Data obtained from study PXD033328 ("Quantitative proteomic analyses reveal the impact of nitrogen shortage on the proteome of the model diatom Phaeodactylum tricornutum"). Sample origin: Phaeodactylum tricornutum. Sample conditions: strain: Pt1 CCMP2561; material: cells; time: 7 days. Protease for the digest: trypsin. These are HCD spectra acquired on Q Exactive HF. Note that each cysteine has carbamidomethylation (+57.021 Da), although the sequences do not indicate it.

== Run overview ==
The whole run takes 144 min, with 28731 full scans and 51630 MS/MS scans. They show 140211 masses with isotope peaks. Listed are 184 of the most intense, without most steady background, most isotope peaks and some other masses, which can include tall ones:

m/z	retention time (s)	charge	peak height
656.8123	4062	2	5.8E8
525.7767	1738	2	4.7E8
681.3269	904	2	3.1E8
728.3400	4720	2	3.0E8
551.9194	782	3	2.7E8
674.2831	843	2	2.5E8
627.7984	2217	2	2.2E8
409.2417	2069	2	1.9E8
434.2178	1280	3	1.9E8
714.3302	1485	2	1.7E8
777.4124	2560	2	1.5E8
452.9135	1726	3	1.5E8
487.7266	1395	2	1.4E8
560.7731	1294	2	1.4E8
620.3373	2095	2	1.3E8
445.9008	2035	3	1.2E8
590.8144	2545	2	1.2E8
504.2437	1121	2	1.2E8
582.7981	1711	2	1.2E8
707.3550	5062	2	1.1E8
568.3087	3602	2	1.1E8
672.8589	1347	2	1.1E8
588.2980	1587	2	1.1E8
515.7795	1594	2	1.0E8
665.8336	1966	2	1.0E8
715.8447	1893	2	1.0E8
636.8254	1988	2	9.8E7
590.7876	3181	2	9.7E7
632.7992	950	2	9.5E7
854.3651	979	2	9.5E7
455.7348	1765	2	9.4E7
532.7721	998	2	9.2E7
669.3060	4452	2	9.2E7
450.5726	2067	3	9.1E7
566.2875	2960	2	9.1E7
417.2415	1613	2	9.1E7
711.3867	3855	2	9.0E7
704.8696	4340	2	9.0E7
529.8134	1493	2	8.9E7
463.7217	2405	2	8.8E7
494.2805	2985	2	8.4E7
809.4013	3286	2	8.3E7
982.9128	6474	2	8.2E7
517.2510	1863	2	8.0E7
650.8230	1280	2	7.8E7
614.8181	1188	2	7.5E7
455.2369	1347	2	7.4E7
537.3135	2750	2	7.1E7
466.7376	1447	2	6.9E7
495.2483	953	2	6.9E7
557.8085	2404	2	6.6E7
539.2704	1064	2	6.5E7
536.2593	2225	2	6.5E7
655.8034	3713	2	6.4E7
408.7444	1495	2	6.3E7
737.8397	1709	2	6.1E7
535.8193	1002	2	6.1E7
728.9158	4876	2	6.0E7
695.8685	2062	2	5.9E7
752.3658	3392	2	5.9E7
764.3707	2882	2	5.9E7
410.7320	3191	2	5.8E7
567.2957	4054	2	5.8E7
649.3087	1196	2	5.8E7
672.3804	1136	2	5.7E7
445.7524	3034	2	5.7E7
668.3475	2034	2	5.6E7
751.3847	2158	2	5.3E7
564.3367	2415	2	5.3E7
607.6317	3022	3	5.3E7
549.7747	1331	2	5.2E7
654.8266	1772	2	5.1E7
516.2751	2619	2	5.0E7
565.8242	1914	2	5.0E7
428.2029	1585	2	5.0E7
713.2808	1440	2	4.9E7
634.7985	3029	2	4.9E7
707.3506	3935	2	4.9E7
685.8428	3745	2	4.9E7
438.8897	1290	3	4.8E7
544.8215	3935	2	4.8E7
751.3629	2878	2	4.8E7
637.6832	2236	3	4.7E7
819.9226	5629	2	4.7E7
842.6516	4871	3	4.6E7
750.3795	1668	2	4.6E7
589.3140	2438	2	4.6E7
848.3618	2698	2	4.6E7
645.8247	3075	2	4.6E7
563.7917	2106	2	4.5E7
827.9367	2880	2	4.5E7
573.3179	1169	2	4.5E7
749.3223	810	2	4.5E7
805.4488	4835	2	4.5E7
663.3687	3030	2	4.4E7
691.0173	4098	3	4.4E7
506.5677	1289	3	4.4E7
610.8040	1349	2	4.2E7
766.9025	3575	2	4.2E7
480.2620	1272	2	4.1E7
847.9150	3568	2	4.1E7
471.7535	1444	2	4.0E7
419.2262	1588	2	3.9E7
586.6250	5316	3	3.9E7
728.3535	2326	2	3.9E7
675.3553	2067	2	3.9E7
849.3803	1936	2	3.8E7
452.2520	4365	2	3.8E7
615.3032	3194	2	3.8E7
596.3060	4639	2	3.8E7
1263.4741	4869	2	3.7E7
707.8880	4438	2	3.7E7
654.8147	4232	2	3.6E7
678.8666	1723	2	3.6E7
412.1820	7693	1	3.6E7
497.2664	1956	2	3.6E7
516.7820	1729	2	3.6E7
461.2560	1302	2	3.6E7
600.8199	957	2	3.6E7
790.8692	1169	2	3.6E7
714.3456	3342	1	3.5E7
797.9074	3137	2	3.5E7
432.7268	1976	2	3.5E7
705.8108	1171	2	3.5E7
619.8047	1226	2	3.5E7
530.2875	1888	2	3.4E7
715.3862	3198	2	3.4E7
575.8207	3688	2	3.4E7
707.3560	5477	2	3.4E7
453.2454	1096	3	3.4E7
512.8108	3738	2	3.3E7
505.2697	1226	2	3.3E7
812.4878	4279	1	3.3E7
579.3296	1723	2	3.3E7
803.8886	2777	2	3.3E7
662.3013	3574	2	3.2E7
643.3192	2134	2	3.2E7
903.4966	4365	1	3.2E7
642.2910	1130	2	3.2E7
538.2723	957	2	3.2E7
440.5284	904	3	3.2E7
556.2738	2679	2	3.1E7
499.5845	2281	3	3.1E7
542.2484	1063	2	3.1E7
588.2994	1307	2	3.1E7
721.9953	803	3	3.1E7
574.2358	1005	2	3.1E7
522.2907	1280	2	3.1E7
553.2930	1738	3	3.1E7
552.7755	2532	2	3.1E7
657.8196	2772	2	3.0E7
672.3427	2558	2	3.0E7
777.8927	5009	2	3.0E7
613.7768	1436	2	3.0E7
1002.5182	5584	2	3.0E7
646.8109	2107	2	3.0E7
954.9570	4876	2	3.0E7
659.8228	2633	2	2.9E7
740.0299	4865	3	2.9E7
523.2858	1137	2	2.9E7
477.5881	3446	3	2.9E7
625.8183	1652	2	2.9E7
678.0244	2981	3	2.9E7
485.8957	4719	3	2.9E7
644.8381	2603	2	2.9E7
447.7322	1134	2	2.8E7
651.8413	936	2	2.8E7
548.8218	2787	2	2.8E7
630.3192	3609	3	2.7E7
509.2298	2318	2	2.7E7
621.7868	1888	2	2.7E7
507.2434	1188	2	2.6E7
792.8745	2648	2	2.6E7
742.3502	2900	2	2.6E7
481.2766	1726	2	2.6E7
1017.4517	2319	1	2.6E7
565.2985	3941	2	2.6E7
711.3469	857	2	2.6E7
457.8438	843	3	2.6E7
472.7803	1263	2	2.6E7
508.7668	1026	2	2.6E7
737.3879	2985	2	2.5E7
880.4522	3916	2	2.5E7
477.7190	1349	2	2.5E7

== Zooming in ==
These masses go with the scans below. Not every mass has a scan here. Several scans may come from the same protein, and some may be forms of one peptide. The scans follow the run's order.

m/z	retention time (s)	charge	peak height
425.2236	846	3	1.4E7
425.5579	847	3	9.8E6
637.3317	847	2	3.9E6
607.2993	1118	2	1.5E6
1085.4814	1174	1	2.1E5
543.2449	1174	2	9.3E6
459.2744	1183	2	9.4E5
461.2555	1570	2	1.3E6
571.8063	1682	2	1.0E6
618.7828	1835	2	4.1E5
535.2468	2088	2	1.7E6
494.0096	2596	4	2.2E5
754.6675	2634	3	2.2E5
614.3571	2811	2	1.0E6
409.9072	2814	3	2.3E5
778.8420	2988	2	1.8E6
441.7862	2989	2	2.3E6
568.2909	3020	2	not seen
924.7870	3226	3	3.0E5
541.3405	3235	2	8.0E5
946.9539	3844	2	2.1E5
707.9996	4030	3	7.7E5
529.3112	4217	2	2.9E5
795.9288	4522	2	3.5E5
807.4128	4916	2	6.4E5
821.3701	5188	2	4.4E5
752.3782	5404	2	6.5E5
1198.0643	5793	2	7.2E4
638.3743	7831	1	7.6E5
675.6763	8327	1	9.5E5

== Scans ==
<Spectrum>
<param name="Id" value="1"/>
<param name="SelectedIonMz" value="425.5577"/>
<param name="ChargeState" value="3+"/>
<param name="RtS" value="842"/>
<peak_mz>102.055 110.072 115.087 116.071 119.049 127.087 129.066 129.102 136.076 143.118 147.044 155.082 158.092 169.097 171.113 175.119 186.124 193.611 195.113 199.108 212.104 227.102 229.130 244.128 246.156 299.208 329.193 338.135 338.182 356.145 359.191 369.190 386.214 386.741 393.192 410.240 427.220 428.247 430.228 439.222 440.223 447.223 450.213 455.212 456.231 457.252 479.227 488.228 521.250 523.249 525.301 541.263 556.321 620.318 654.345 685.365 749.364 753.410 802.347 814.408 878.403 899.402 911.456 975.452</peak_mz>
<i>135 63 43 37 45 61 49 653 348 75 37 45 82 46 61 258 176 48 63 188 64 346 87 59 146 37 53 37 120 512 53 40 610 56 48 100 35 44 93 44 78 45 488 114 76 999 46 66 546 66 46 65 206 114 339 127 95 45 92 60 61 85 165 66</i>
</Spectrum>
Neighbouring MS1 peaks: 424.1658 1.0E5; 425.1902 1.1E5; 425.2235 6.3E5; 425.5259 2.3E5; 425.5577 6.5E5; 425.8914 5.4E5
What each peak is: [(175.12, "y_1 +R"), (246.16, "y_2 +A"), (393.19, "y_3 +M[+15.9949]"), (450.21, "y_4 +G"), (521.25, "y_5 +A"), (620.32, "y_6 +V"), (749.36, "y_7 +E"), (878.40, "y_8 +E"), (975.45, "y_9 +P"), (488.23, "y_9++"), (171.11, "b_2 +LG"), (299.21, "b_3 +K"), (525.30, "b_5 +PE"), (654.35, "b_6 +E"), (753.41, "b_7 +V"), (158.09, "y_1-NH3"), (229.13, "y_2-NH3"), (329.19, "y_3-CH4SO"), (386.21, "y_4-CH4SO"), (457.25, "y_5-CH4SO"), (556.32, "y_6-CH4SO"), (685.37, "y_7-CH4SO"), (814.41, "y_8-CH4SO"), (911.46, "y_9-CH4SO"), (456.23, "y_9-CH4SO++"), (479.23, "y_9-H2O++"), (143.12, "a_2"), (338.14, "int(PEE-H2O)"), (356.15, "int(PEE)"), (455.21, "int(PEEV)"), (102.06, "immonium E")]
Best match: LGKPEEVAGM[+15.9949]AR via the M+1 peak
Est. probability: 99%
Source protein: 3-oxoacyl-[acyl-carrier-protein] reductase (FABG, B7G1R8)

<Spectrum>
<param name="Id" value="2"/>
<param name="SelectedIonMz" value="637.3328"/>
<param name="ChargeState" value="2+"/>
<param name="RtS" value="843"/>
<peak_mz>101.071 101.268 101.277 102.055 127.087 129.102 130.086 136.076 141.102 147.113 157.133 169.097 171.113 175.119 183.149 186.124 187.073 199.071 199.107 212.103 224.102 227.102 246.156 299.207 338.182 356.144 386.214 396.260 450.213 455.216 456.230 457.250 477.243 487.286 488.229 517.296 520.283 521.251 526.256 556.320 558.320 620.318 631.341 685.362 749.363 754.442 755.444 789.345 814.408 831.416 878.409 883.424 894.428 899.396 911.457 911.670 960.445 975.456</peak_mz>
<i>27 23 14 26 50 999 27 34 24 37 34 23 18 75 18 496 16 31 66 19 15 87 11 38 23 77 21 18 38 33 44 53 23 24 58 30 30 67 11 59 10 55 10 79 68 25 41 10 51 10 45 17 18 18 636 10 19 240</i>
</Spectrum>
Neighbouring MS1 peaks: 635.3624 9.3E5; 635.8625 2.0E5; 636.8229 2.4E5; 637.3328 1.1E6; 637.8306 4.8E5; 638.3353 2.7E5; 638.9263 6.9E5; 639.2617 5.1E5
What each peak is: [(175.12, "y_1 +R"), (246.16, "y_2 +A"), (450.21, "y_4 +GM[+15.9949]"), (521.25, "y_5 +A"), (620.32, "y_6 +V"), (749.36, "y_7 +E"), (878.41, "y_8 +E"), (975.46, "y_9 +P"), (488.23, "y_9++"), (171.11, "b_2 +LG"), (299.21, "b_3 +K"), (396.26, "b_4 +P"), (386.21, "y_4-CH4SO"), (457.25, "y_5-CH4SO"), (556.32, "y_6-CH4SO"), (685.36, "y_7-CH4SO"), (814.41, "y_8-CH4SO"), (911.46, "y_9-CH4SO"), (456.23, "y_9-CH4SO++"), (102.06, "immonium E")]
Best match: LGKPEEVAGM[+15.9949]AR
Est. probability: 99%
Source protein: 3-oxoacyl-[acyl-carrier-protein] reductase (FABG, B7G1R8)

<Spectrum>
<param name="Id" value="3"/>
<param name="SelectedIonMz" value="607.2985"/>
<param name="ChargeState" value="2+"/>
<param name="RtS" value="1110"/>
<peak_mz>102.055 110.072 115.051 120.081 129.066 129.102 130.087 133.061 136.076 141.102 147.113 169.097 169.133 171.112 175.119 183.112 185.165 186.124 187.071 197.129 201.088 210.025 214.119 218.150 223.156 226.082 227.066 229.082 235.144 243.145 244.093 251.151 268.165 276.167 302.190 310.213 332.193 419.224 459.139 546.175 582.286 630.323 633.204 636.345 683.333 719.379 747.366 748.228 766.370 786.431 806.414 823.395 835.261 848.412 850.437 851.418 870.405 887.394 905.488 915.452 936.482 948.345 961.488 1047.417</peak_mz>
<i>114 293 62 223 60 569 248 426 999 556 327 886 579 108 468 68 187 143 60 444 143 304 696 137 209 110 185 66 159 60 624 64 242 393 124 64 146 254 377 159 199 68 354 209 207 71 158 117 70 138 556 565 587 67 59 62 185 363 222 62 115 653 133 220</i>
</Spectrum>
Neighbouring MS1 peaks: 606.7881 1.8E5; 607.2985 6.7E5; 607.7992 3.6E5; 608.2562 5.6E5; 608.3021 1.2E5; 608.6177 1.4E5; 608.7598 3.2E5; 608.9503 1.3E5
What each peak is: [(147.11, "y_1 +K"), (218.15, "y_2 +A"), (332.19, "y_3 +N"), (419.22, "y_4 +S"), (582.29, "y_5 +Y"), (683.33, "y_6 +T"), (887.39, "y_8 +GM[+15.9949]"), (115.05, "b_2 +GG"), (214.12, "b_3 +V"), (129.10, "y_1-H2O"), (130.09, "y_1-NH3"), (766.37, "y_7-CH4SO"), (823.40, "y_8-CH4SO"), (936.48, "y_9-CH4SO"), (186.12, "a_3"), (136.08, "immonium Y")]
Best match: GGVIGM[+15.9949]TYSNAK
Est. probability: 99%
Source protein: 3-oxoacyl-[acyl-carrier-protein] reductase (FABG, B7G1R8)

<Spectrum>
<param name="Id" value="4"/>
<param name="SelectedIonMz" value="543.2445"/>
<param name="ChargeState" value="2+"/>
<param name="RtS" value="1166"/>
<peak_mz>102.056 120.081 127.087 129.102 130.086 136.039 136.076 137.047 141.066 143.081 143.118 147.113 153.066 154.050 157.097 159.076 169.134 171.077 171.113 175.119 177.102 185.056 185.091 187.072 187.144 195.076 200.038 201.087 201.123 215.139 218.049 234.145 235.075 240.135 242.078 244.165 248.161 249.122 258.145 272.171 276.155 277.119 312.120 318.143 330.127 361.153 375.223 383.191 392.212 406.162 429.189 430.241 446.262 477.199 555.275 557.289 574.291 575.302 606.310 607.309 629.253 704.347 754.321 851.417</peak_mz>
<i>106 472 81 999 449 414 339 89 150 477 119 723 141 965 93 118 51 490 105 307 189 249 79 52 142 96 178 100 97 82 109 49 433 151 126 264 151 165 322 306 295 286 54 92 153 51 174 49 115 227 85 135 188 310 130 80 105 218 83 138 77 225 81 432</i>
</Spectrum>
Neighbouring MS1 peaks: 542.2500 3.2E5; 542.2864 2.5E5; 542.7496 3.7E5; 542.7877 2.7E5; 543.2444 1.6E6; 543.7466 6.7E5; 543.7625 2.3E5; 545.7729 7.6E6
What each peak is: [(147.11, "y_1 +K"), (276.16, "y_2 +E"), (375.22, "y_3 +V"), (446.26, "y_4 +A"), (575.30, "y_5 +E"), (704.35, "y_6 +E"), (851.42, "y_7 +F"), (235.08, "b_2 +SM[+15.9949]"), (129.10, "y_1-H2O"), (130.09, "y_1-NH3"), (258.15, "y_2-H2O"), (557.29, "y_5-H2O"), (171.08, "b_2-CH4SO"), (318.14, "b_3-CH4SO"), (312.12, "int(EEA-H2O)"), (330.13, "int(EEA)"), (406.16, "int(FEE)"), (477.20, "int(FEEA)"), (102.06, "immonium E"), (120.08, "immonium F")]
Best match: SM[+15.9949]FEEAVEK
Est. probability: 99%
Source protein: 3-oxoacyl-[acyl-carrier-protein] reductase (FABG, B7G1R8)

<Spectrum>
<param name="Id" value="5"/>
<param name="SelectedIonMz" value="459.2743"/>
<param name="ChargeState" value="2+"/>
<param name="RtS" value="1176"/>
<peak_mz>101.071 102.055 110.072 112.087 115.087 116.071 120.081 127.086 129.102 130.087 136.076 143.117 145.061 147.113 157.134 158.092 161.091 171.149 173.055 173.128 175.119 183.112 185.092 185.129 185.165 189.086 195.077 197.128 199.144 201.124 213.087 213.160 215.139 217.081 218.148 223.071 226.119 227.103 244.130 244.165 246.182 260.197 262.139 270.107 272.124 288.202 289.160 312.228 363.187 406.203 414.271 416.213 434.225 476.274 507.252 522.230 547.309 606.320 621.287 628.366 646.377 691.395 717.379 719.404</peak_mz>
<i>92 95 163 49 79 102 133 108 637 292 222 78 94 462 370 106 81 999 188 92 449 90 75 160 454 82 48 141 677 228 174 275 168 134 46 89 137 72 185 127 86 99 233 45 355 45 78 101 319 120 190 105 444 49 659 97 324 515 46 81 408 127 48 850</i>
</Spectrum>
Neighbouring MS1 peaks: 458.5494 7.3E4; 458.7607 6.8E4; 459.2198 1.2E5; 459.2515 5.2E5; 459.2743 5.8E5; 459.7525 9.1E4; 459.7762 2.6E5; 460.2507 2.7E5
What each peak is: [(175.12, "y_1 +R"), (406.20, "y_4 +GSS"), (507.25, "y_5 +T"), (606.32, "y_6 +V"), (719.40, "y_7 +L"), (199.14, "b_2 +VV"), (312.23, "b_3 +L"), (158.09, "y_1-NH3"), (171.15, "a_2"), (112.09, "immonium R-NH3")]
Best match: VVLVTGSSR
Est. probability: 99%
Source protein: 3-oxoacyl-[acyl-carrier-protein] reductase (FABG, B7G1R8)

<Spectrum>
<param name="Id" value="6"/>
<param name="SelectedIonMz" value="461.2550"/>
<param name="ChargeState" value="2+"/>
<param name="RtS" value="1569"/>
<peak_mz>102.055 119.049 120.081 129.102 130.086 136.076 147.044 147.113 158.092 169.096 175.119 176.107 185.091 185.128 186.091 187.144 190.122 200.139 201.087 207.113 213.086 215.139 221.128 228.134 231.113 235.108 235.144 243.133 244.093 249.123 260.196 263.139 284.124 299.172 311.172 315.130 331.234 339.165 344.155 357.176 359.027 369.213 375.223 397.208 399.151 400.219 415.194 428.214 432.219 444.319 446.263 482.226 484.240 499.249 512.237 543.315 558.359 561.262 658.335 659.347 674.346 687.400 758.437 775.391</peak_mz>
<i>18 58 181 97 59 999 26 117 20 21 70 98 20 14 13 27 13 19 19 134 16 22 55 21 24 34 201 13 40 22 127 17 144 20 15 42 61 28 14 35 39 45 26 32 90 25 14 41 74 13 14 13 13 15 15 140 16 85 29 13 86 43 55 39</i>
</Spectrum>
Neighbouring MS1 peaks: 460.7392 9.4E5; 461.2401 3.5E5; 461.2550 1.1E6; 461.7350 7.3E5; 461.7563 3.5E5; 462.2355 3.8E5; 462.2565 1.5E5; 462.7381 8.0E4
What each peak is: [(147.11, "y_1 +K"), (260.20, "y_2 +L"), (331.23, "y_3 +A"), (444.32, "y_4 +I"), (558.36, "y_5 +N"), (687.40, "y_6 +E"), (758.44, "y_7 +A"), (235.11, "b_2 +YA"), (775.39, "b_7"), (129.10, "y_1-H2O"), (130.09, "y_1-NH3"), (207.11, "a_2"), (185.13, "int(IA)"), (200.14, "int(NI-CO)"), (201.09, "int(AE)"), (228.13, "int(NI)"), (244.09, "int(EN)"), (299.17, "int(NIA)"), (315.13, "int(AEN)"), (339.17, "int(ENI-H2O)"), (357.18, "int(ENI)"), (428.21, "int(AENI)"), (102.06, "immonium E"), (136.08, "immonium Y")]
Best match: YAENIALK
Est. probability: 99%
Source protein: Uncharacterized protein (PHATRDRAFT_45541, B7FY15)

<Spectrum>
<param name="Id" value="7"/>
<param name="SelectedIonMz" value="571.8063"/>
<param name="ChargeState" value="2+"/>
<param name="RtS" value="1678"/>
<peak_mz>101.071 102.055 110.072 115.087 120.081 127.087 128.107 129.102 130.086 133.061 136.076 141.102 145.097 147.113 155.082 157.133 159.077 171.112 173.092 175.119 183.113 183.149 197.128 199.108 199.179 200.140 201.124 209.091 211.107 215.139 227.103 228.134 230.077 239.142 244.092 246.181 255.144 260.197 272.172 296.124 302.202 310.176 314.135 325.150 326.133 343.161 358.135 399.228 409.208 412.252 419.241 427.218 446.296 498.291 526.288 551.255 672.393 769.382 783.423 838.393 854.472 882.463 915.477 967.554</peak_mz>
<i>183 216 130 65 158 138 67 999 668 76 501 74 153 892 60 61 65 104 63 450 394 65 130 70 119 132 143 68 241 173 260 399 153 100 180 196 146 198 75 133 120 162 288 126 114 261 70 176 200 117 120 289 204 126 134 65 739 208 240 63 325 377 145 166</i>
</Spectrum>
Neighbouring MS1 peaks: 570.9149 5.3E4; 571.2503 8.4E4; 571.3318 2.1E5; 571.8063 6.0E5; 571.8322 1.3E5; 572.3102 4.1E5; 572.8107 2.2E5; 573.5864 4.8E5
What each peak is: [(147.11, "y_1 +K"), (246.18, "y_2 +V"), (446.30, "y_4 +SL"), (672.39, "y_6 +PE"), (915.48, "y_8 +DQ"), (228.13, "b_2 +LN"), (343.16, "b_3 +D"), (129.10, "y_1-H2O"), (130.09, "y_1-NH3"), (783.42, "y_7-NH3"), (211.11, "b_2-NH3"), (325.15, "b_3-H2O"), (326.13, "b_3-NH3"), (200.14, "a_2"), (296.12, "int(PES-H2O)"), (314.14, "int(PES)"), (358.14, "int(NDQ)"), (427.22, "int(PESL)"), (526.29, "int(PESLV)"), (101.07, "immonium Q"), (102.06, "immonium E")]
Best match: LNDQPESLVK
Est. probability: 99%
Source protein: Uncharacterized protein (PHATRDRAFT_45541, B7FY15)

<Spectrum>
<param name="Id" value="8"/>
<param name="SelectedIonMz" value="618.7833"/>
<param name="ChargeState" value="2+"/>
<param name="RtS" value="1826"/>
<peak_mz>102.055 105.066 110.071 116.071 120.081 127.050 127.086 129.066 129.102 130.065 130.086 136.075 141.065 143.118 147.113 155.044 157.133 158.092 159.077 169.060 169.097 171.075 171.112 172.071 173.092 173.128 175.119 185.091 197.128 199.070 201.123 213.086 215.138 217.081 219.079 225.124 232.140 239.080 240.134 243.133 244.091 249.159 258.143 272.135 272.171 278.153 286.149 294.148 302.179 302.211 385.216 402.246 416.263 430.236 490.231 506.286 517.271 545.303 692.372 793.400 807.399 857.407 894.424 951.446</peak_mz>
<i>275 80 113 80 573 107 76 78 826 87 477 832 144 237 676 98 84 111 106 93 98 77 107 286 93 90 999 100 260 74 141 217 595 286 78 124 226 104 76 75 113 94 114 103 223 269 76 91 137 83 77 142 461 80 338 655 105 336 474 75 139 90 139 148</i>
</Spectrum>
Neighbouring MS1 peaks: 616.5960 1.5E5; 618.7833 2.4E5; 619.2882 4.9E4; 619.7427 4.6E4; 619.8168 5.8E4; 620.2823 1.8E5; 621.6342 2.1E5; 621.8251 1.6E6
What each peak is: [(175.12, "y_1 +R"), (232.14, "y_2 +G"), (416.26, "y_4 +AL"), (545.30, "y_5 +E"), (692.37, "y_6 +F"), (807.40, "y_7 +D"), (894.42, "y_8 +S"), (951.45, "y_9 +G"), (172.07, "b_2 +GN"), (158.09, "y_1-NH3"), (155.04, "b_2-NH3"), (102.06, "immonium E"), (120.08, "immonium F")]
Best match: GNNGSDFEALGR
Est. probability: 99%
Source protein: Uncharacterized protein (PHATRDRAFT_45541, B7FY15)

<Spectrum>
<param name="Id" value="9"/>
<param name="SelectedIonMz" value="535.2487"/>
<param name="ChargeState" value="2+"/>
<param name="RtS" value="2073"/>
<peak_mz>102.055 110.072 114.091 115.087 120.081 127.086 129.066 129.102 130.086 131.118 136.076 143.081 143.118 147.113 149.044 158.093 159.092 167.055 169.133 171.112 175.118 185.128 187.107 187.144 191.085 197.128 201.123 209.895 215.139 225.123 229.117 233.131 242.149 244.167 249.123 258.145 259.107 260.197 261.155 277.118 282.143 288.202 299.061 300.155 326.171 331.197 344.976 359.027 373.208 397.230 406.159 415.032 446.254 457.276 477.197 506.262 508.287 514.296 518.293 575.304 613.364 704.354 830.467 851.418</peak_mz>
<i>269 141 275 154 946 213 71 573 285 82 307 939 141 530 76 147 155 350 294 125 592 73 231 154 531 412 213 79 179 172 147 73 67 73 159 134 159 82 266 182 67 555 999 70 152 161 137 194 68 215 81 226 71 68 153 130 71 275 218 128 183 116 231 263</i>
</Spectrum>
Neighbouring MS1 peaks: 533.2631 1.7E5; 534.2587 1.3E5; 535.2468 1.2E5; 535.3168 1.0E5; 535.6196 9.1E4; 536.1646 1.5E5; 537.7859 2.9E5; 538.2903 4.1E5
Relative to scan 4, this peptide measures about 15.99 Da lighter. Recurring here: scan 4's y_1, y_4, y_5, y_6 and y_7.
What each peak is: [(147.11, "y_1 +K"), (446.25, "y_4 +AVE"), (575.30, "y_5 +E"), (704.35, "y_6 +E"), (851.42, "y_7 +F"), (129.10, "y_1-H2O"), (130.09, "y_1-NH3"), (258.15, "y_2-H2O"), (191.09, "a_2"), (282.14, "int(EAV-H2O)"), (300.16, "int(EAV)"), (406.16, "int(FEE)"), (477.20, "int(FEEA)"), (102.06, "immonium E"), (120.08, "immonium F")]
Best match: SMFEEAVEK
Est. probability: 99%
Source protein: 3-oxoacyl-[acyl-carrier-protein] reductase (FABG, B7G1R8)
Probably co-isolated: LTEIVGPVGGK (2+), giving b_2 215.14, y_3 261.16, y_5 457.28, y_6 514.30, y_7 613.36

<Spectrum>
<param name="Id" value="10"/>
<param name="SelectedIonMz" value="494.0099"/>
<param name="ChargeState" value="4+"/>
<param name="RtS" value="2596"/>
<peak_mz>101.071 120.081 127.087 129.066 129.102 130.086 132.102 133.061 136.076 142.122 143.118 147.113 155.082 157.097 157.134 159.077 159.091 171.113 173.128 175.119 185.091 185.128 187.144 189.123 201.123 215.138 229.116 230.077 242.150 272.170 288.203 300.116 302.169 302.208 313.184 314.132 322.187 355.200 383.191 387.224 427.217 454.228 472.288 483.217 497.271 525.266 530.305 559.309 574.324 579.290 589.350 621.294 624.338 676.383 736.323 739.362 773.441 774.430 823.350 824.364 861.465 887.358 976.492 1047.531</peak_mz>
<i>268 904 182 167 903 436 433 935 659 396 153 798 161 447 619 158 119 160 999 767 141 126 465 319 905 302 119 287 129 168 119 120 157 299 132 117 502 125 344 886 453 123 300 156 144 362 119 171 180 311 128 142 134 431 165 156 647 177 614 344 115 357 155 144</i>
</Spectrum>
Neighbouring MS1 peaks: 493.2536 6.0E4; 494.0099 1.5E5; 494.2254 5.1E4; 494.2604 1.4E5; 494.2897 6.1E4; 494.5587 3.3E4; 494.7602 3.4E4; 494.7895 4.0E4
What each peak is: [(147.11, "y_1 +K"), (559.31, "y_5"), (774.43, "y_7 +SK"), (861.47, "y_8 +S"), (976.49, "y_9 +D"), (1047.53, "y_10 +A"), (201.12, "b_2 +SL"), (129.10, "y_1-H2O"), (130.09, "y_1-NH3"), (579.29, "y_11-H2O++"), (483.22, "b_6-H2O"), (173.13, "a_2"), (230.08, "int(GGD)"), (300.12, "int(PDS)"), (313.18, "int(AIQ)"), (101.07, "immonium Q")]
Best match: SLGGDAIAIQADSSKPDSIK
Est. probability: 90%
Source protein: 3-oxoacyl-[acyl-carrier-protein] reductase (FABG, B7G1R8)

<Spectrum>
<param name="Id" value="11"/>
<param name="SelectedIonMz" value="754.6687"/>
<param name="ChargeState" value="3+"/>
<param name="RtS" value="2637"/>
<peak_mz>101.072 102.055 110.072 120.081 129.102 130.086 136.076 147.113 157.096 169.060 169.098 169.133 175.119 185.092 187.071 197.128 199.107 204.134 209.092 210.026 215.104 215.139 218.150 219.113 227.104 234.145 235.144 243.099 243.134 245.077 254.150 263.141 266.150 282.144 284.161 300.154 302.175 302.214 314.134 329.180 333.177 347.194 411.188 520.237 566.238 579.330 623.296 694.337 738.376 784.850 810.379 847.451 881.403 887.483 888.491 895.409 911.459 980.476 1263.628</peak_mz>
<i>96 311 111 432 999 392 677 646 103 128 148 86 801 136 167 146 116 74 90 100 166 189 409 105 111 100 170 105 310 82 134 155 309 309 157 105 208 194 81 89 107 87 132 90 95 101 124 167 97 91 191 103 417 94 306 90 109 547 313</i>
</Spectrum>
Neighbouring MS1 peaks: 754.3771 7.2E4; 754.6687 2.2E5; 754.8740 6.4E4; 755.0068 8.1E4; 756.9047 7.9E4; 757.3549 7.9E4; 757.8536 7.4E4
What each peak is: [(175.12, "y_1 +R"), (282.14, "y_5++"), (895.41, "y_16++"), (215.10, "b_2 +DV"), (101.07, "immonium Q"), (102.06, "immonium E"), (110.07, "immonium H")]
Best match: DVQQPMEEASALM[+15.9949]NHTESAR via the M+2 peak
Est. probability: 15%
Alternatives: TITDDEEGDKEDEYLPHGAK, probability 15%; DVQQPM[+15.9949]EEASALMNHTESAR via the M+2 peak, probability 5%
Source protein: Ubiquilin (PHATRDRAFT_44323, B7FTQ2), if the peptide is right

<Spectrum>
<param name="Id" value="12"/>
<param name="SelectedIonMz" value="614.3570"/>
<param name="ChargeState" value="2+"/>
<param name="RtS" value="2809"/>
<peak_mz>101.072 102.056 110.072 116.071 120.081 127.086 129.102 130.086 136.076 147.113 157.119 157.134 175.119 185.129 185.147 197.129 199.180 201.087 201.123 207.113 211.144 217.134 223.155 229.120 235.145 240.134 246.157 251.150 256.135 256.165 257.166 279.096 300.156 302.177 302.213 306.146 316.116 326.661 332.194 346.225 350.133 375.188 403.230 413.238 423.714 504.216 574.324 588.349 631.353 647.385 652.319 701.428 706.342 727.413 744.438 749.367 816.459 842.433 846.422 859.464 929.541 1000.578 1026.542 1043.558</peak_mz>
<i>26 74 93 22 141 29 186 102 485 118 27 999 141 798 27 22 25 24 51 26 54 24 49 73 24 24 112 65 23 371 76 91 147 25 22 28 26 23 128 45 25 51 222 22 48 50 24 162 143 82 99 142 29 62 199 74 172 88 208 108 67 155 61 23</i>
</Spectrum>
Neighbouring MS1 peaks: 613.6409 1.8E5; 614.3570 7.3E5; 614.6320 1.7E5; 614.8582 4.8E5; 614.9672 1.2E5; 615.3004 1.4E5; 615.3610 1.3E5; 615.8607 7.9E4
What each peak is: [(147.11, "y_1 +K"), (332.19, "y_3 +GQ"), (403.23, "y_4 +A"), (631.35, "y_6 +GK[+43.0058]"), (744.44, "y_7 +L"), (859.46, "y_8 +D"), (185.13, "b_2 +AI"), (256.17, "b_3 +A"), (129.10, "y_1-H2O"), (130.09, "y_1-NH3"), (727.41, "y_7-NH3"), (842.43, "y_8-NH3"), (157.13, "a_2"), (201.12, "int(LD-CO)"), (229.12, "int(LD)"), (300.16, "int(ALD)"), (413.24, "int(IALD)"), (101.07, "immonium Q")]
Best match: AIALDLGK[+43.0058]AGQK
Est. probability: 90%
Source protein: 3-oxoacyl-[acyl-carrier-protein] reductase (FABG, B7G1R8)

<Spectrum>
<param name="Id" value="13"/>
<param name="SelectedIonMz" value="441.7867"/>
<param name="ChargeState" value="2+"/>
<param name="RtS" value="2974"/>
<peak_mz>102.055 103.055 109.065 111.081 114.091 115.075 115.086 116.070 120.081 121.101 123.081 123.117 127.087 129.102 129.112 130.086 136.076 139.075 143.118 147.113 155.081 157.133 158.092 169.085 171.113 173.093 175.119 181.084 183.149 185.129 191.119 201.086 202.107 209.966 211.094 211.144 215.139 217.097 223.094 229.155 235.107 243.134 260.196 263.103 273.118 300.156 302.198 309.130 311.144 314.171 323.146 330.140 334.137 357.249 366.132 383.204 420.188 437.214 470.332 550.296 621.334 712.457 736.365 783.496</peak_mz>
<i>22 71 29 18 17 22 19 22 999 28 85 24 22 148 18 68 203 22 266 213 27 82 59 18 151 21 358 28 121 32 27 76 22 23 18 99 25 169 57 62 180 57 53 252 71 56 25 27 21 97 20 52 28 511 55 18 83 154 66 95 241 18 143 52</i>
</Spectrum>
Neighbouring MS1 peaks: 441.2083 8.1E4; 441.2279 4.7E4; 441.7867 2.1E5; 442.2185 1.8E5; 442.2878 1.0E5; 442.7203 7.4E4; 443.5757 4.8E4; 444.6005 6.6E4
What each peak is: [(147.11, "y_1 +K"), (260.20, "y_2 +L"), (357.25, "y_3 +P"), (470.33, "y_4 +I"), (712.46, "y_6 +EI"), (783.50, "y_7 +A"), (171.11, "b_2 +VA"), (300.16, "b_3 +E"), (129.10, "y_1-H2O"), (130.09, "y_1-NH3"), (143.12, "a_2"), (314.17, "int(AEI)"), (102.06, "immonium E")]
Best match: VAEIIPLK
Est. probability: 99%
Source protein: 3-oxoacyl-[acyl-carrier-protein] reductase (FABG, B7G1R8)

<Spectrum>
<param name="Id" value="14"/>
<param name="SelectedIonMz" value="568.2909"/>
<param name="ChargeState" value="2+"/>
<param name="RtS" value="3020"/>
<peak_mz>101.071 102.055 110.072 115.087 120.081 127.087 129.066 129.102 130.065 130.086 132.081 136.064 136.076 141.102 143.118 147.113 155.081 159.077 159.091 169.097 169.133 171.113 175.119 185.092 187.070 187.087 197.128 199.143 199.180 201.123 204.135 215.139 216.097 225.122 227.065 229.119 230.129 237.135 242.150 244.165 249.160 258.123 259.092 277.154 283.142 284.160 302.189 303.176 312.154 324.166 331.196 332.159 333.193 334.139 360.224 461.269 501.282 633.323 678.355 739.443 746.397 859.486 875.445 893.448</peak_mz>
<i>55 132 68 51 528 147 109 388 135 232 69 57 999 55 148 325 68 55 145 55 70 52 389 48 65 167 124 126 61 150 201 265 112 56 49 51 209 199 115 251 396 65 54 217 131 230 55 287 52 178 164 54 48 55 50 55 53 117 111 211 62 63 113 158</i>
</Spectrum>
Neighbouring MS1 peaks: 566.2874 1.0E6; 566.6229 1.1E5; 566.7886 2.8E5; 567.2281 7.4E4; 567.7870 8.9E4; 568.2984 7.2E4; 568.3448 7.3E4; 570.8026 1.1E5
What each peak is: [(175.12, "y_1 +R"), (303.18, "y_3 +GA"), (678.36, "y_6 +FLD"), (893.45, "y_8 +SQ"), (875.45, "y_8-H2O"), (225.12, "b_2-H2O"), (312.15, "b_3-H2O"), (102.06, "a_1"), (215.14, "a_2"), (101.07, "immonium Q"), (120.08, "immonium F")]
Best match: EISQFLDGAR
Est. probability: 90%
Source protein: RING-type E3 ubiquitin transferase (PTTT1_LOCUS11213, A0A8J9SYN1)

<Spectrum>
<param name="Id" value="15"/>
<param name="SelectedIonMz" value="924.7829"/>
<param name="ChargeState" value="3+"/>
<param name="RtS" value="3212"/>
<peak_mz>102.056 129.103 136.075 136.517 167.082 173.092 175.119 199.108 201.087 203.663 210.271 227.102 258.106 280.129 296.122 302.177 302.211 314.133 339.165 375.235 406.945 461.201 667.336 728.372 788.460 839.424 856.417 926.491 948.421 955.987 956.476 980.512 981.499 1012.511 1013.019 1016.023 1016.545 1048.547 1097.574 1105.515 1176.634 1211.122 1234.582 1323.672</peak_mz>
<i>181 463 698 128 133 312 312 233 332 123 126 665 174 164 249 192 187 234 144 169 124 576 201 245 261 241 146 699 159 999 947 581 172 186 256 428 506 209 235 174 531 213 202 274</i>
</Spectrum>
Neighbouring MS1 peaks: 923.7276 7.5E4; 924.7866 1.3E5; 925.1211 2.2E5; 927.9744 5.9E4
What each peak is: [(175.12, "y_1 +R"), (728.37, "y_7"), (856.42, "y_8 +Q"), (956.48, "y_17++"), (1013.02, "y_18++ +I"), (1048.55, "y_19++ +A"), (201.09, "b_2 +AE"), (1234.58, "y_22-NH3++"), (173.09, "a_2"), (102.06, "immonium E"), (136.08, "immonium Y")]
Best match: AESPEYAIGLQN[+0.9840]M[+15.9949]RPEIQPPSSQGR
Est. probability: 75%
Alternatives: AESPEYAIGLQ[+0.9840]NM[+15.9949]RPEIQPPSSQGR, probability 10%
These differ only in where the modification sits.
Source protein: Uncharacterized protein (PHATRDRAFT_45541, B7FY15)

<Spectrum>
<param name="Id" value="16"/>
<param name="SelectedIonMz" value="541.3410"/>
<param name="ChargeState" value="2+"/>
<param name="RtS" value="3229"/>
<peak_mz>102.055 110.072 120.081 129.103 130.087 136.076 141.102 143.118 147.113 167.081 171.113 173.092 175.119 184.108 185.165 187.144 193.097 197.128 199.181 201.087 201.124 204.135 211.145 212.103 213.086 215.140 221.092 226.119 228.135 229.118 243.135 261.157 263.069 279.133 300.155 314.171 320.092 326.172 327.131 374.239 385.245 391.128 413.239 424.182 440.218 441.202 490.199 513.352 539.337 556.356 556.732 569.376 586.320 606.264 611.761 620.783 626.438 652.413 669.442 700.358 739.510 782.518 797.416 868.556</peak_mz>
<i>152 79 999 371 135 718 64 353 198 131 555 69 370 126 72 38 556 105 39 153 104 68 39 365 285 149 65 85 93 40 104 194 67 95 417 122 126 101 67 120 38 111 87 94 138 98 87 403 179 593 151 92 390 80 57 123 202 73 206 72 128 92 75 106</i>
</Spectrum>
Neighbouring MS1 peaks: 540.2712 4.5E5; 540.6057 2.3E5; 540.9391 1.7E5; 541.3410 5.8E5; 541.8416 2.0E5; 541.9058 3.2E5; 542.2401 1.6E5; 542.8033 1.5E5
Against scan 13, the neutral mass is about 199.11 Da heavier. The peaks in common include scan 13's b_2 and b_3. Shifted by that mass: scan 13's y_3 to 556.36 (y_4 here), y_4 to 669.44 (y_5 here).
What each peak is: [(175.12, "y_1 +R"), (556.36, "y_4 +PLK[+43.0058]"), (669.44, "y_5 +I"), (782.52, "y_6 +I"), (171.11, "b_2 +VA"), (300.16, "b_3 +E"), (413.24, "b_4 +I"), (539.34, "y_4-NH3"), (652.41, "y_5-NH3"), (143.12, "a_2"), (385.25, "a_4"), (314.17, "int(AEI)"), (102.06, "immonium E")]
Best match: VAEIIPLK[+43.0058]R
Est. probability: 90%
Source protein: 3-oxoacyl-[acyl-carrier-protein] reductase (FABG, B7G1R8)

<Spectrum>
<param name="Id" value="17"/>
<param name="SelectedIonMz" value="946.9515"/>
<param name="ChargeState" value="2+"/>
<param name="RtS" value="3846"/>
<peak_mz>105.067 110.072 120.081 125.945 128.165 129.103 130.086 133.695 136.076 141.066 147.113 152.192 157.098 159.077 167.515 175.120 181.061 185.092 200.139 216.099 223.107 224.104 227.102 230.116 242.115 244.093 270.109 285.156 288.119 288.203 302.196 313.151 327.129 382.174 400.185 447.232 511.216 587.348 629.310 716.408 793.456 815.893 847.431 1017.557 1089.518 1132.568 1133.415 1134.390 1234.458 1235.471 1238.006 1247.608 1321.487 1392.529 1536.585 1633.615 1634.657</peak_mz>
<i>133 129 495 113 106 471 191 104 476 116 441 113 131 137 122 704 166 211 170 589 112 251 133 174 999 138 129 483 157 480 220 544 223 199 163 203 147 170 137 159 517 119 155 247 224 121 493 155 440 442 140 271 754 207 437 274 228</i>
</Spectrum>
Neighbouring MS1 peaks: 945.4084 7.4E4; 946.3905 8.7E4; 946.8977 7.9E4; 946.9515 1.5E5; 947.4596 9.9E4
What each peak is: [(175.12, "y_1 +R"), (288.20, "y_2 +I"), (793.46, "y_7"), (1017.56, "y_9 +SH"), (1132.57, "y_10 +D"), (1247.61, "y_11 +D"), (288.12, "b_3 +[+42.0106]-SGT"), (270.11, "b_3-H2O"), (327.13, "b_4-H2O"), (159.08, "a_2"), (216.10, "int(GTG)"), (110.07, "immonium H"), (120.08, "immonium F")]
Best match: [+42.0106]-SGTGTTVDDSHGFSLTIR
Est. probability: 90%
Source protein: Ubiquilin (PHATRDRAFT_44323, B7FTQ2)

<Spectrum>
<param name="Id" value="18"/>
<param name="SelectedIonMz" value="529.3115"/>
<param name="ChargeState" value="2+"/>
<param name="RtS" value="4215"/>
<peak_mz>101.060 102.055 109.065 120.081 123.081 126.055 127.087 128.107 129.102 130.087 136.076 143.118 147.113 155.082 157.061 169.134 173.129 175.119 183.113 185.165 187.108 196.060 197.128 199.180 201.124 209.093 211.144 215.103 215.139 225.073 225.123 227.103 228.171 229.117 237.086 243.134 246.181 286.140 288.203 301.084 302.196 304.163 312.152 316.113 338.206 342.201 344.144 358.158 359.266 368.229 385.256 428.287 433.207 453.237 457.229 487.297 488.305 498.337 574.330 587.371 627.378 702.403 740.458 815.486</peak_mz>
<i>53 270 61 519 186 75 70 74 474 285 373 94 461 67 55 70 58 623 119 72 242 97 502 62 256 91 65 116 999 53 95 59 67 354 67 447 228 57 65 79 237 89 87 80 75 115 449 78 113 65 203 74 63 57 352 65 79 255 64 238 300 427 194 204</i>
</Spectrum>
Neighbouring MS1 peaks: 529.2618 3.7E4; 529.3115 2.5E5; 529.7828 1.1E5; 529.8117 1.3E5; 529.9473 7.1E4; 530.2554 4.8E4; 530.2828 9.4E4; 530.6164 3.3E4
What each peak is: [(147.11, "y_1 +K"), (246.18, "y_2 +V"), (359.27, "y_3 +L"), (488.31, "y_4 +E"), (587.37, "y_5 +V"), (702.40, "y_6 +D"), (815.49, "y_7 +L"), (243.13, "b_2 +EL"), (129.10, "y_1-H2O"), (130.09, "y_1-NH3"), (228.17, "y_2-H2O"), (225.12, "b_2-H2O"), (338.21, "b_3-H2O"), (453.24, "b_4-H2O"), (102.06, "a_1"), (215.14, "a_2"), (342.20, "int(LLD)"), (344.14, "int(DVE)"), (457.23, "int(LDVE)")]
Best match: ELLDVELVK
Est. probability: 99%
Source protein: BPL/LPL catalytic domain-containing protein (PTTT1_LOCUS10574, A0A8J9SH47)

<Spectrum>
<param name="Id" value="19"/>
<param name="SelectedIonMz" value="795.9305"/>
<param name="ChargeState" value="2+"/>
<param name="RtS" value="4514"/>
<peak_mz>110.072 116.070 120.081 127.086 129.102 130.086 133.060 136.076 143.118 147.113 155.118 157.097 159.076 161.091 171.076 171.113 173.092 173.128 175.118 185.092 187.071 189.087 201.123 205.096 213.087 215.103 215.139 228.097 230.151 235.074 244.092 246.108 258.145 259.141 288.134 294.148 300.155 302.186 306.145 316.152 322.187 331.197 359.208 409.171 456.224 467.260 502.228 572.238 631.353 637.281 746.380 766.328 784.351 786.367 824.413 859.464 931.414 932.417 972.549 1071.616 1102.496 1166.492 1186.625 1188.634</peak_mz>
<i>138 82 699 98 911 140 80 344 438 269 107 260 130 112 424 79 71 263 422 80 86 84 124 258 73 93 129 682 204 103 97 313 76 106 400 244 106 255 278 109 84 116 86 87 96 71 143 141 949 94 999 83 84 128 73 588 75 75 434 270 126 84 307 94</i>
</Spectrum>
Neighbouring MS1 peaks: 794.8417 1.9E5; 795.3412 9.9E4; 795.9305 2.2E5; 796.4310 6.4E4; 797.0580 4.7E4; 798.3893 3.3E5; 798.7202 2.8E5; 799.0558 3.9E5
What each peak is: [(175.12, "y_1 +R"), (631.35, "y_6"), (746.38, "y_7 +N[+0.9840]"), (859.46, "y_8 +I"), (972.55, "y_9 +L"), (1071.62, "y_10 +V"), (205.10, "b_2 +FG"), (306.15, "b_3 +T"), (259.14, "y_2-NH3"), (288.13, "b_3-H2O"), (502.23, "b_5-H2O"), (143.12, "int(GI-CO)"), (159.08, "int(GT)"), (171.11, "int(GI)"), (173.13, "int(TV-CO)"), (201.12, "int(TV)"), (215.10, "int(VD)"), (215.14, "int(IT)"), (258.15, "int(GTV)"), (316.15, "int(TVD)"), (120.08, "immonium F")]
Best match: FGTVDVLIN[+0.9840]NAGITR
Est. probability: 98%
Source protein: 3-oxoacyl-[acyl-carrier-protein] reductase (FABG, B7G1R8)

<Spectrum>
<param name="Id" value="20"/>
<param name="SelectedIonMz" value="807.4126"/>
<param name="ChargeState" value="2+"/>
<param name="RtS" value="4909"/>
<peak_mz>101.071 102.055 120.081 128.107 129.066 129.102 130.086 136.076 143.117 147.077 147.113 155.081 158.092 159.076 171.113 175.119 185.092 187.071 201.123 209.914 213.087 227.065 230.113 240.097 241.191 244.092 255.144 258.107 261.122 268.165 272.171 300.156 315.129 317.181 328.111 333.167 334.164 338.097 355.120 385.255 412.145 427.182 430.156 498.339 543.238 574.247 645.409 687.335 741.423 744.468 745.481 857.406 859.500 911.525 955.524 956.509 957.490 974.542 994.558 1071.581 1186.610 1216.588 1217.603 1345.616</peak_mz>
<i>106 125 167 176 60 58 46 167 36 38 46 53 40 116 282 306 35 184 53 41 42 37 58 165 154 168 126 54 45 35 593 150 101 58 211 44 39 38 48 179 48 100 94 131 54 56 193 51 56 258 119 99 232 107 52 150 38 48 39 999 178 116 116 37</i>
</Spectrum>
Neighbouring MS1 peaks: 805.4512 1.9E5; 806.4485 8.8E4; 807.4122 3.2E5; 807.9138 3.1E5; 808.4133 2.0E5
What each peak is: [(175.12, "y_1 +R"), (272.17, "y_2 +P"), (385.26, "y_3 +I"), (498.34, "y_4 +L"), (645.41, "y_5 +F"), (744.47, "y_6 +V"), (859.50, "y_7 +D"), (1071.58, "y_9 +PD"), (1186.61, "y_10 +D"), (171.11, "b_2 +LG"), (300.16, "b_3 +E"), (543.24, "b_5 +QD"), (158.09, "y_1-NH3"), (255.14, "y_2-NH3"), (956.51, "y_8-H2O"), (143.12, "a_2"), (159.08, "int(GE-CO)"), (185.09, "int(DP-CO)"), (187.07, "int(GE)"), (213.09, "int(DP)"), (230.11, "int(EQ-CO)"), (240.10, "int(EQ-H2O)"), (244.09, "int(QD)"), (258.11, "int(EQ)"), (315.13, "int(GEQ)"), (328.11, "int(DPD)"), (427.18, "int(PDDV)"), (430.16, "int(GEQD)"), (574.25, "int(PDDVF)"), (687.34, "int(PDDVFL)"), (101.07, "immonium Q"), (102.06, "immonium E"), (120.08, "immonium F")]
Best match: LGEQDPDDVFLIPR
Est. probability: 99%
Source protein: Uncharacterized protein (PTTT1_LOCUS2121, A0A8J9T4J4)

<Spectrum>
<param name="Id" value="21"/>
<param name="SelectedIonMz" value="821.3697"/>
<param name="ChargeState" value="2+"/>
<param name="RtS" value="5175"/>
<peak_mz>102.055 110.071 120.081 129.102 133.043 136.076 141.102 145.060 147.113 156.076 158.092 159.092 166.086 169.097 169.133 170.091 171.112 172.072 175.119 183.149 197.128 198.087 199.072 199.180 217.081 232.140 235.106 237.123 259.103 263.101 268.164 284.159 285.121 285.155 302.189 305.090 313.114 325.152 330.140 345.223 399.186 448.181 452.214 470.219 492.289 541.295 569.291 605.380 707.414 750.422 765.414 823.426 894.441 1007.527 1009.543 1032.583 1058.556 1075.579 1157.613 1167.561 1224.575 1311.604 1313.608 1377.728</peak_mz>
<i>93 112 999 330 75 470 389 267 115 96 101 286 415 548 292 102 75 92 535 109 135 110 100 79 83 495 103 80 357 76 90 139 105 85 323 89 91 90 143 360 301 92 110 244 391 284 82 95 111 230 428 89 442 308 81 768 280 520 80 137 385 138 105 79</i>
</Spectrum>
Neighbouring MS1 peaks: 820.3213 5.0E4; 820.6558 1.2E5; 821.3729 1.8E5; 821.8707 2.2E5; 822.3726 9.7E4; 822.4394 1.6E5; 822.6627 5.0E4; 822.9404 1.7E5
What each peak is: [(175.12, "y_1 +R"), (232.14, "y_2 +G"), (345.22, "y_3 +L"), (492.29, "y_4 +F"), (605.38, "y_5 +L"), (765.41, "y_6 +C"), (894.44, "y_7 +E"), (1007.53, "y_8 +L"), (1167.56, "y_9 +C"), (1224.58, "y_10 +G"), (1311.60, "y_11 +S"), (158.09, "y_1-NH3"), (198.09, "b_3-H2O"), (313.11, "b_4-H2O"), (305.09, "int(SGC)"), (102.06, "immonium E"), (120.08, "immonium F"), (133.04, "immonium C(cam)")]
Best match: GGTDSGCLECLFLGR
Est. probability: 99%
Source protein: Uncharacterized protein (PHATRDRAFT_45541, B7FY15)

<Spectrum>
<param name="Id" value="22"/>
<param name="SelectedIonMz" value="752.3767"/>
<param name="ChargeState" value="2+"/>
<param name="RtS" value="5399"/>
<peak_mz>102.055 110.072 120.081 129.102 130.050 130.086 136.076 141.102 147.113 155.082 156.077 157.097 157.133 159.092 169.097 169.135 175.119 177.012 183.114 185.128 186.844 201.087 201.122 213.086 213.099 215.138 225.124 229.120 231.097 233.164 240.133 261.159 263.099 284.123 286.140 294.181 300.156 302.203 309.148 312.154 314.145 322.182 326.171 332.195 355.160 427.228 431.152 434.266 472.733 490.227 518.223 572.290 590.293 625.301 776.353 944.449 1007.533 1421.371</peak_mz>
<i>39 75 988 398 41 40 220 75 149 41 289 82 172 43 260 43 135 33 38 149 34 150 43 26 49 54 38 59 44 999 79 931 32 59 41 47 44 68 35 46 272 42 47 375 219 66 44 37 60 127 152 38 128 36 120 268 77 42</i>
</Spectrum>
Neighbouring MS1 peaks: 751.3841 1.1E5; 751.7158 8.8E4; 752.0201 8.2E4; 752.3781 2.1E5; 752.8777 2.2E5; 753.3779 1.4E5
What each peak is: [(156.08, "y_1 +H"), (213.10, "y_2 +G"), (314.15, "y_3 +T"), (427.23, "y_4 +I"), (590.29, "y_5 +Y"), (776.35, "y_7 +AD"), (944.45, "y_9 +PA"), (472.73, "y_9++"), (261.16, "b_2 +FL"), (332.20, "b_3 +A"), (572.29, "y_5-H2O"), (233.16, "a_2"), (141.10, "int(PA-CO)"), (157.13, "int(LA-CO)"), (169.10, "int(PA)"), (185.13, "int(LA)"), (201.12, "int(LD-CO)"), (213.09, "int(DP)"), (215.14, "int(IT)"), (229.12, "int(LD)"), (240.13, "int(PAA)"), (284.12, "int(DPA)"), (300.16, "int(ALD)"), (326.17, "int(LDP)"), (355.16, "int(DPAA)"), (518.22, "int(PAADY)"), (110.07, "immonium H"), (120.08, "immonium F"), (136.08, "immonium Y")]
Best match: FLALDPAADYITGH
Est. probability: 99%
Source protein: 3-oxoacyl-[acyl-carrier-protein] reductase (FABG, B7G1R8)

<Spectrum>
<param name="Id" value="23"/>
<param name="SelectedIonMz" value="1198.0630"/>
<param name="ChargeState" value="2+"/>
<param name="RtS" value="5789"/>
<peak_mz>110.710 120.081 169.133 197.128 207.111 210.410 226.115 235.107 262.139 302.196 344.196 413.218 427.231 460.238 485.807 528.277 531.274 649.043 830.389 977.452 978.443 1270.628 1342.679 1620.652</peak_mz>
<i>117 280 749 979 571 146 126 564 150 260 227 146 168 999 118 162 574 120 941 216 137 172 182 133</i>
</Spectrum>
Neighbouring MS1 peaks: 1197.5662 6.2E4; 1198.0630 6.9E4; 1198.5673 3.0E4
What each peak is: [(262.14, "y_2 +DK"), (460.24, "y_4 +PT"), (531.27, "y_5 +A"), (830.39, "y_8 +PSD"), (977.45, "y_9 +F"), (235.11, "b_2 +SF"), (413.22, "b_4-H2O"), (207.11, "a_2"), (169.13, "int(VP-CO)"), (197.13, "int(VP)"), (344.20, "int(FVP)"), (120.08, "immonium F")]
Best match: SFVPVFTTYTDSAFPSDAPTDK via the M+2 peak
Est. probability: 90%
Source protein: Uncharacterized protein (PTTT1_LOCUS2121, A0A8J9T4J4)

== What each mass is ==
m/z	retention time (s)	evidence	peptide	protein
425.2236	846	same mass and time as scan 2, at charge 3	LGKPEEVAGM[+15.9949]AR	FABG
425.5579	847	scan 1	LGKPEEVAGM[+15.9949]AR via the M+1 peak	FABG
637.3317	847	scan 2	LGKPEEVAGM[+15.9949]AR	FABG
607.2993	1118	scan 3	GGVIGM[+15.9949]TYSNAK	FABG
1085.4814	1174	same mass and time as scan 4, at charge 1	SM[+15.9949]FEEAVEK	FABG
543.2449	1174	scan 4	SM[+15.9949]FEEAVEK	FABG
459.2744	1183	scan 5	VVLVTGSSR	FABG
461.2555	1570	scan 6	YAENIALK	Uncharacterized protein (B7FY15)
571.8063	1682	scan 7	LNDQPESLVK	Uncharacterized protein (B7FY15)
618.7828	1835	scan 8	GNNGSDFEALGR	Uncharacterized protein (B7FY15)
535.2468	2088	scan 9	SMFEEAVEK	FABG
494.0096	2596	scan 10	SLGGDAIAIQADSSKPDSIK	FABG
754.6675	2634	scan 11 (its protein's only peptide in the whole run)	DVQQPMEEASALM[+15.9949]NHTESAR via the M+2 peak (only a guess)	Ubiquilin (B7FTQ2), if the peptide is right (rests on one peptide)
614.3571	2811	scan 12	AIALDLGK[+43.0058]AGQK	FABG
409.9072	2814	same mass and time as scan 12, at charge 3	AIALDLGK[+43.0058]AGQK	FABG
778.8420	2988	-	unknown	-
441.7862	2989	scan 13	VAEIIPLK	FABG
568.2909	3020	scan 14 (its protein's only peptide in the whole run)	EISQFLDGAR	RING-type E3 ubiquitin transferase (A0A8J9SYN1) (rests on one peptide)
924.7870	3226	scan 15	AESPEYAIGLQN[+0.9840]M[+15.9949]RPEIQPPSSQGR (site uncertain)	Uncharacterized protein (B7FY15)
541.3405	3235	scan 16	VAEIIPLK[+43.0058]R	FABG
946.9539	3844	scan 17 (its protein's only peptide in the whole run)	[+42.0106]-SGTGTTVDDSHGFSLTIR	Ubiquilin (B7FTQ2) (rests on one peptide)
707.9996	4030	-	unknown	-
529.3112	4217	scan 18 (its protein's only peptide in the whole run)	ELLDVELVK	BPL/LPL catalytic domain-containing protein (A0A8J9SH47) (rests on one peptide)
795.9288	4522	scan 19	FGTVDVLIN[+0.9840]NAGITR	FABG
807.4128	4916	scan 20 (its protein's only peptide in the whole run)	LGEQDPDDVFLIPR	Uncharacterized protein (A0A8J9T4J4) (rests on one peptide)
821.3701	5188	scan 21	GGTDSGCLECLFLGR	Uncharacterized protein (B7FY15)
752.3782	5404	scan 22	FLALDPAADYITGH	FABG
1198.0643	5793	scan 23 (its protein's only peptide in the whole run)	SFVPVFTTYTDSAFPSDAPTDK via the M+2 peak	Uncharacterized protein (A0A8J9T4J4) (rests on one peptide)
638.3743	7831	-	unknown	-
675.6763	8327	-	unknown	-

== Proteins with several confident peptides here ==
- Scans 1, 2, 3, 4, 5, 9, 10, 12, 13, 16, 19 and 22: 10 peptides of 3-oxoacyl-[acyl-carrier-protein] reductase (FABG, B7G1R8). These scans cover residues 8-16, 21-32, 55-98, 163-174 and 207-241 of its 253 residues.
- Scans 6, 7, 8, 15 and 21: 5 peptides of Uncharacterized protein (PHATRDRAFT_45541, B7FY15). These scans cover residues 46-57, 61-75, 100-124, 185-192 and 194-203 of its 218 residues.
- Scans 20 and 23: 2 peptides of Uncharacterized protein (PTTT1_LOCUS2121, A0A8J9T4J4). These scans cover residues 24-45 and 185-198 of its 200 residues.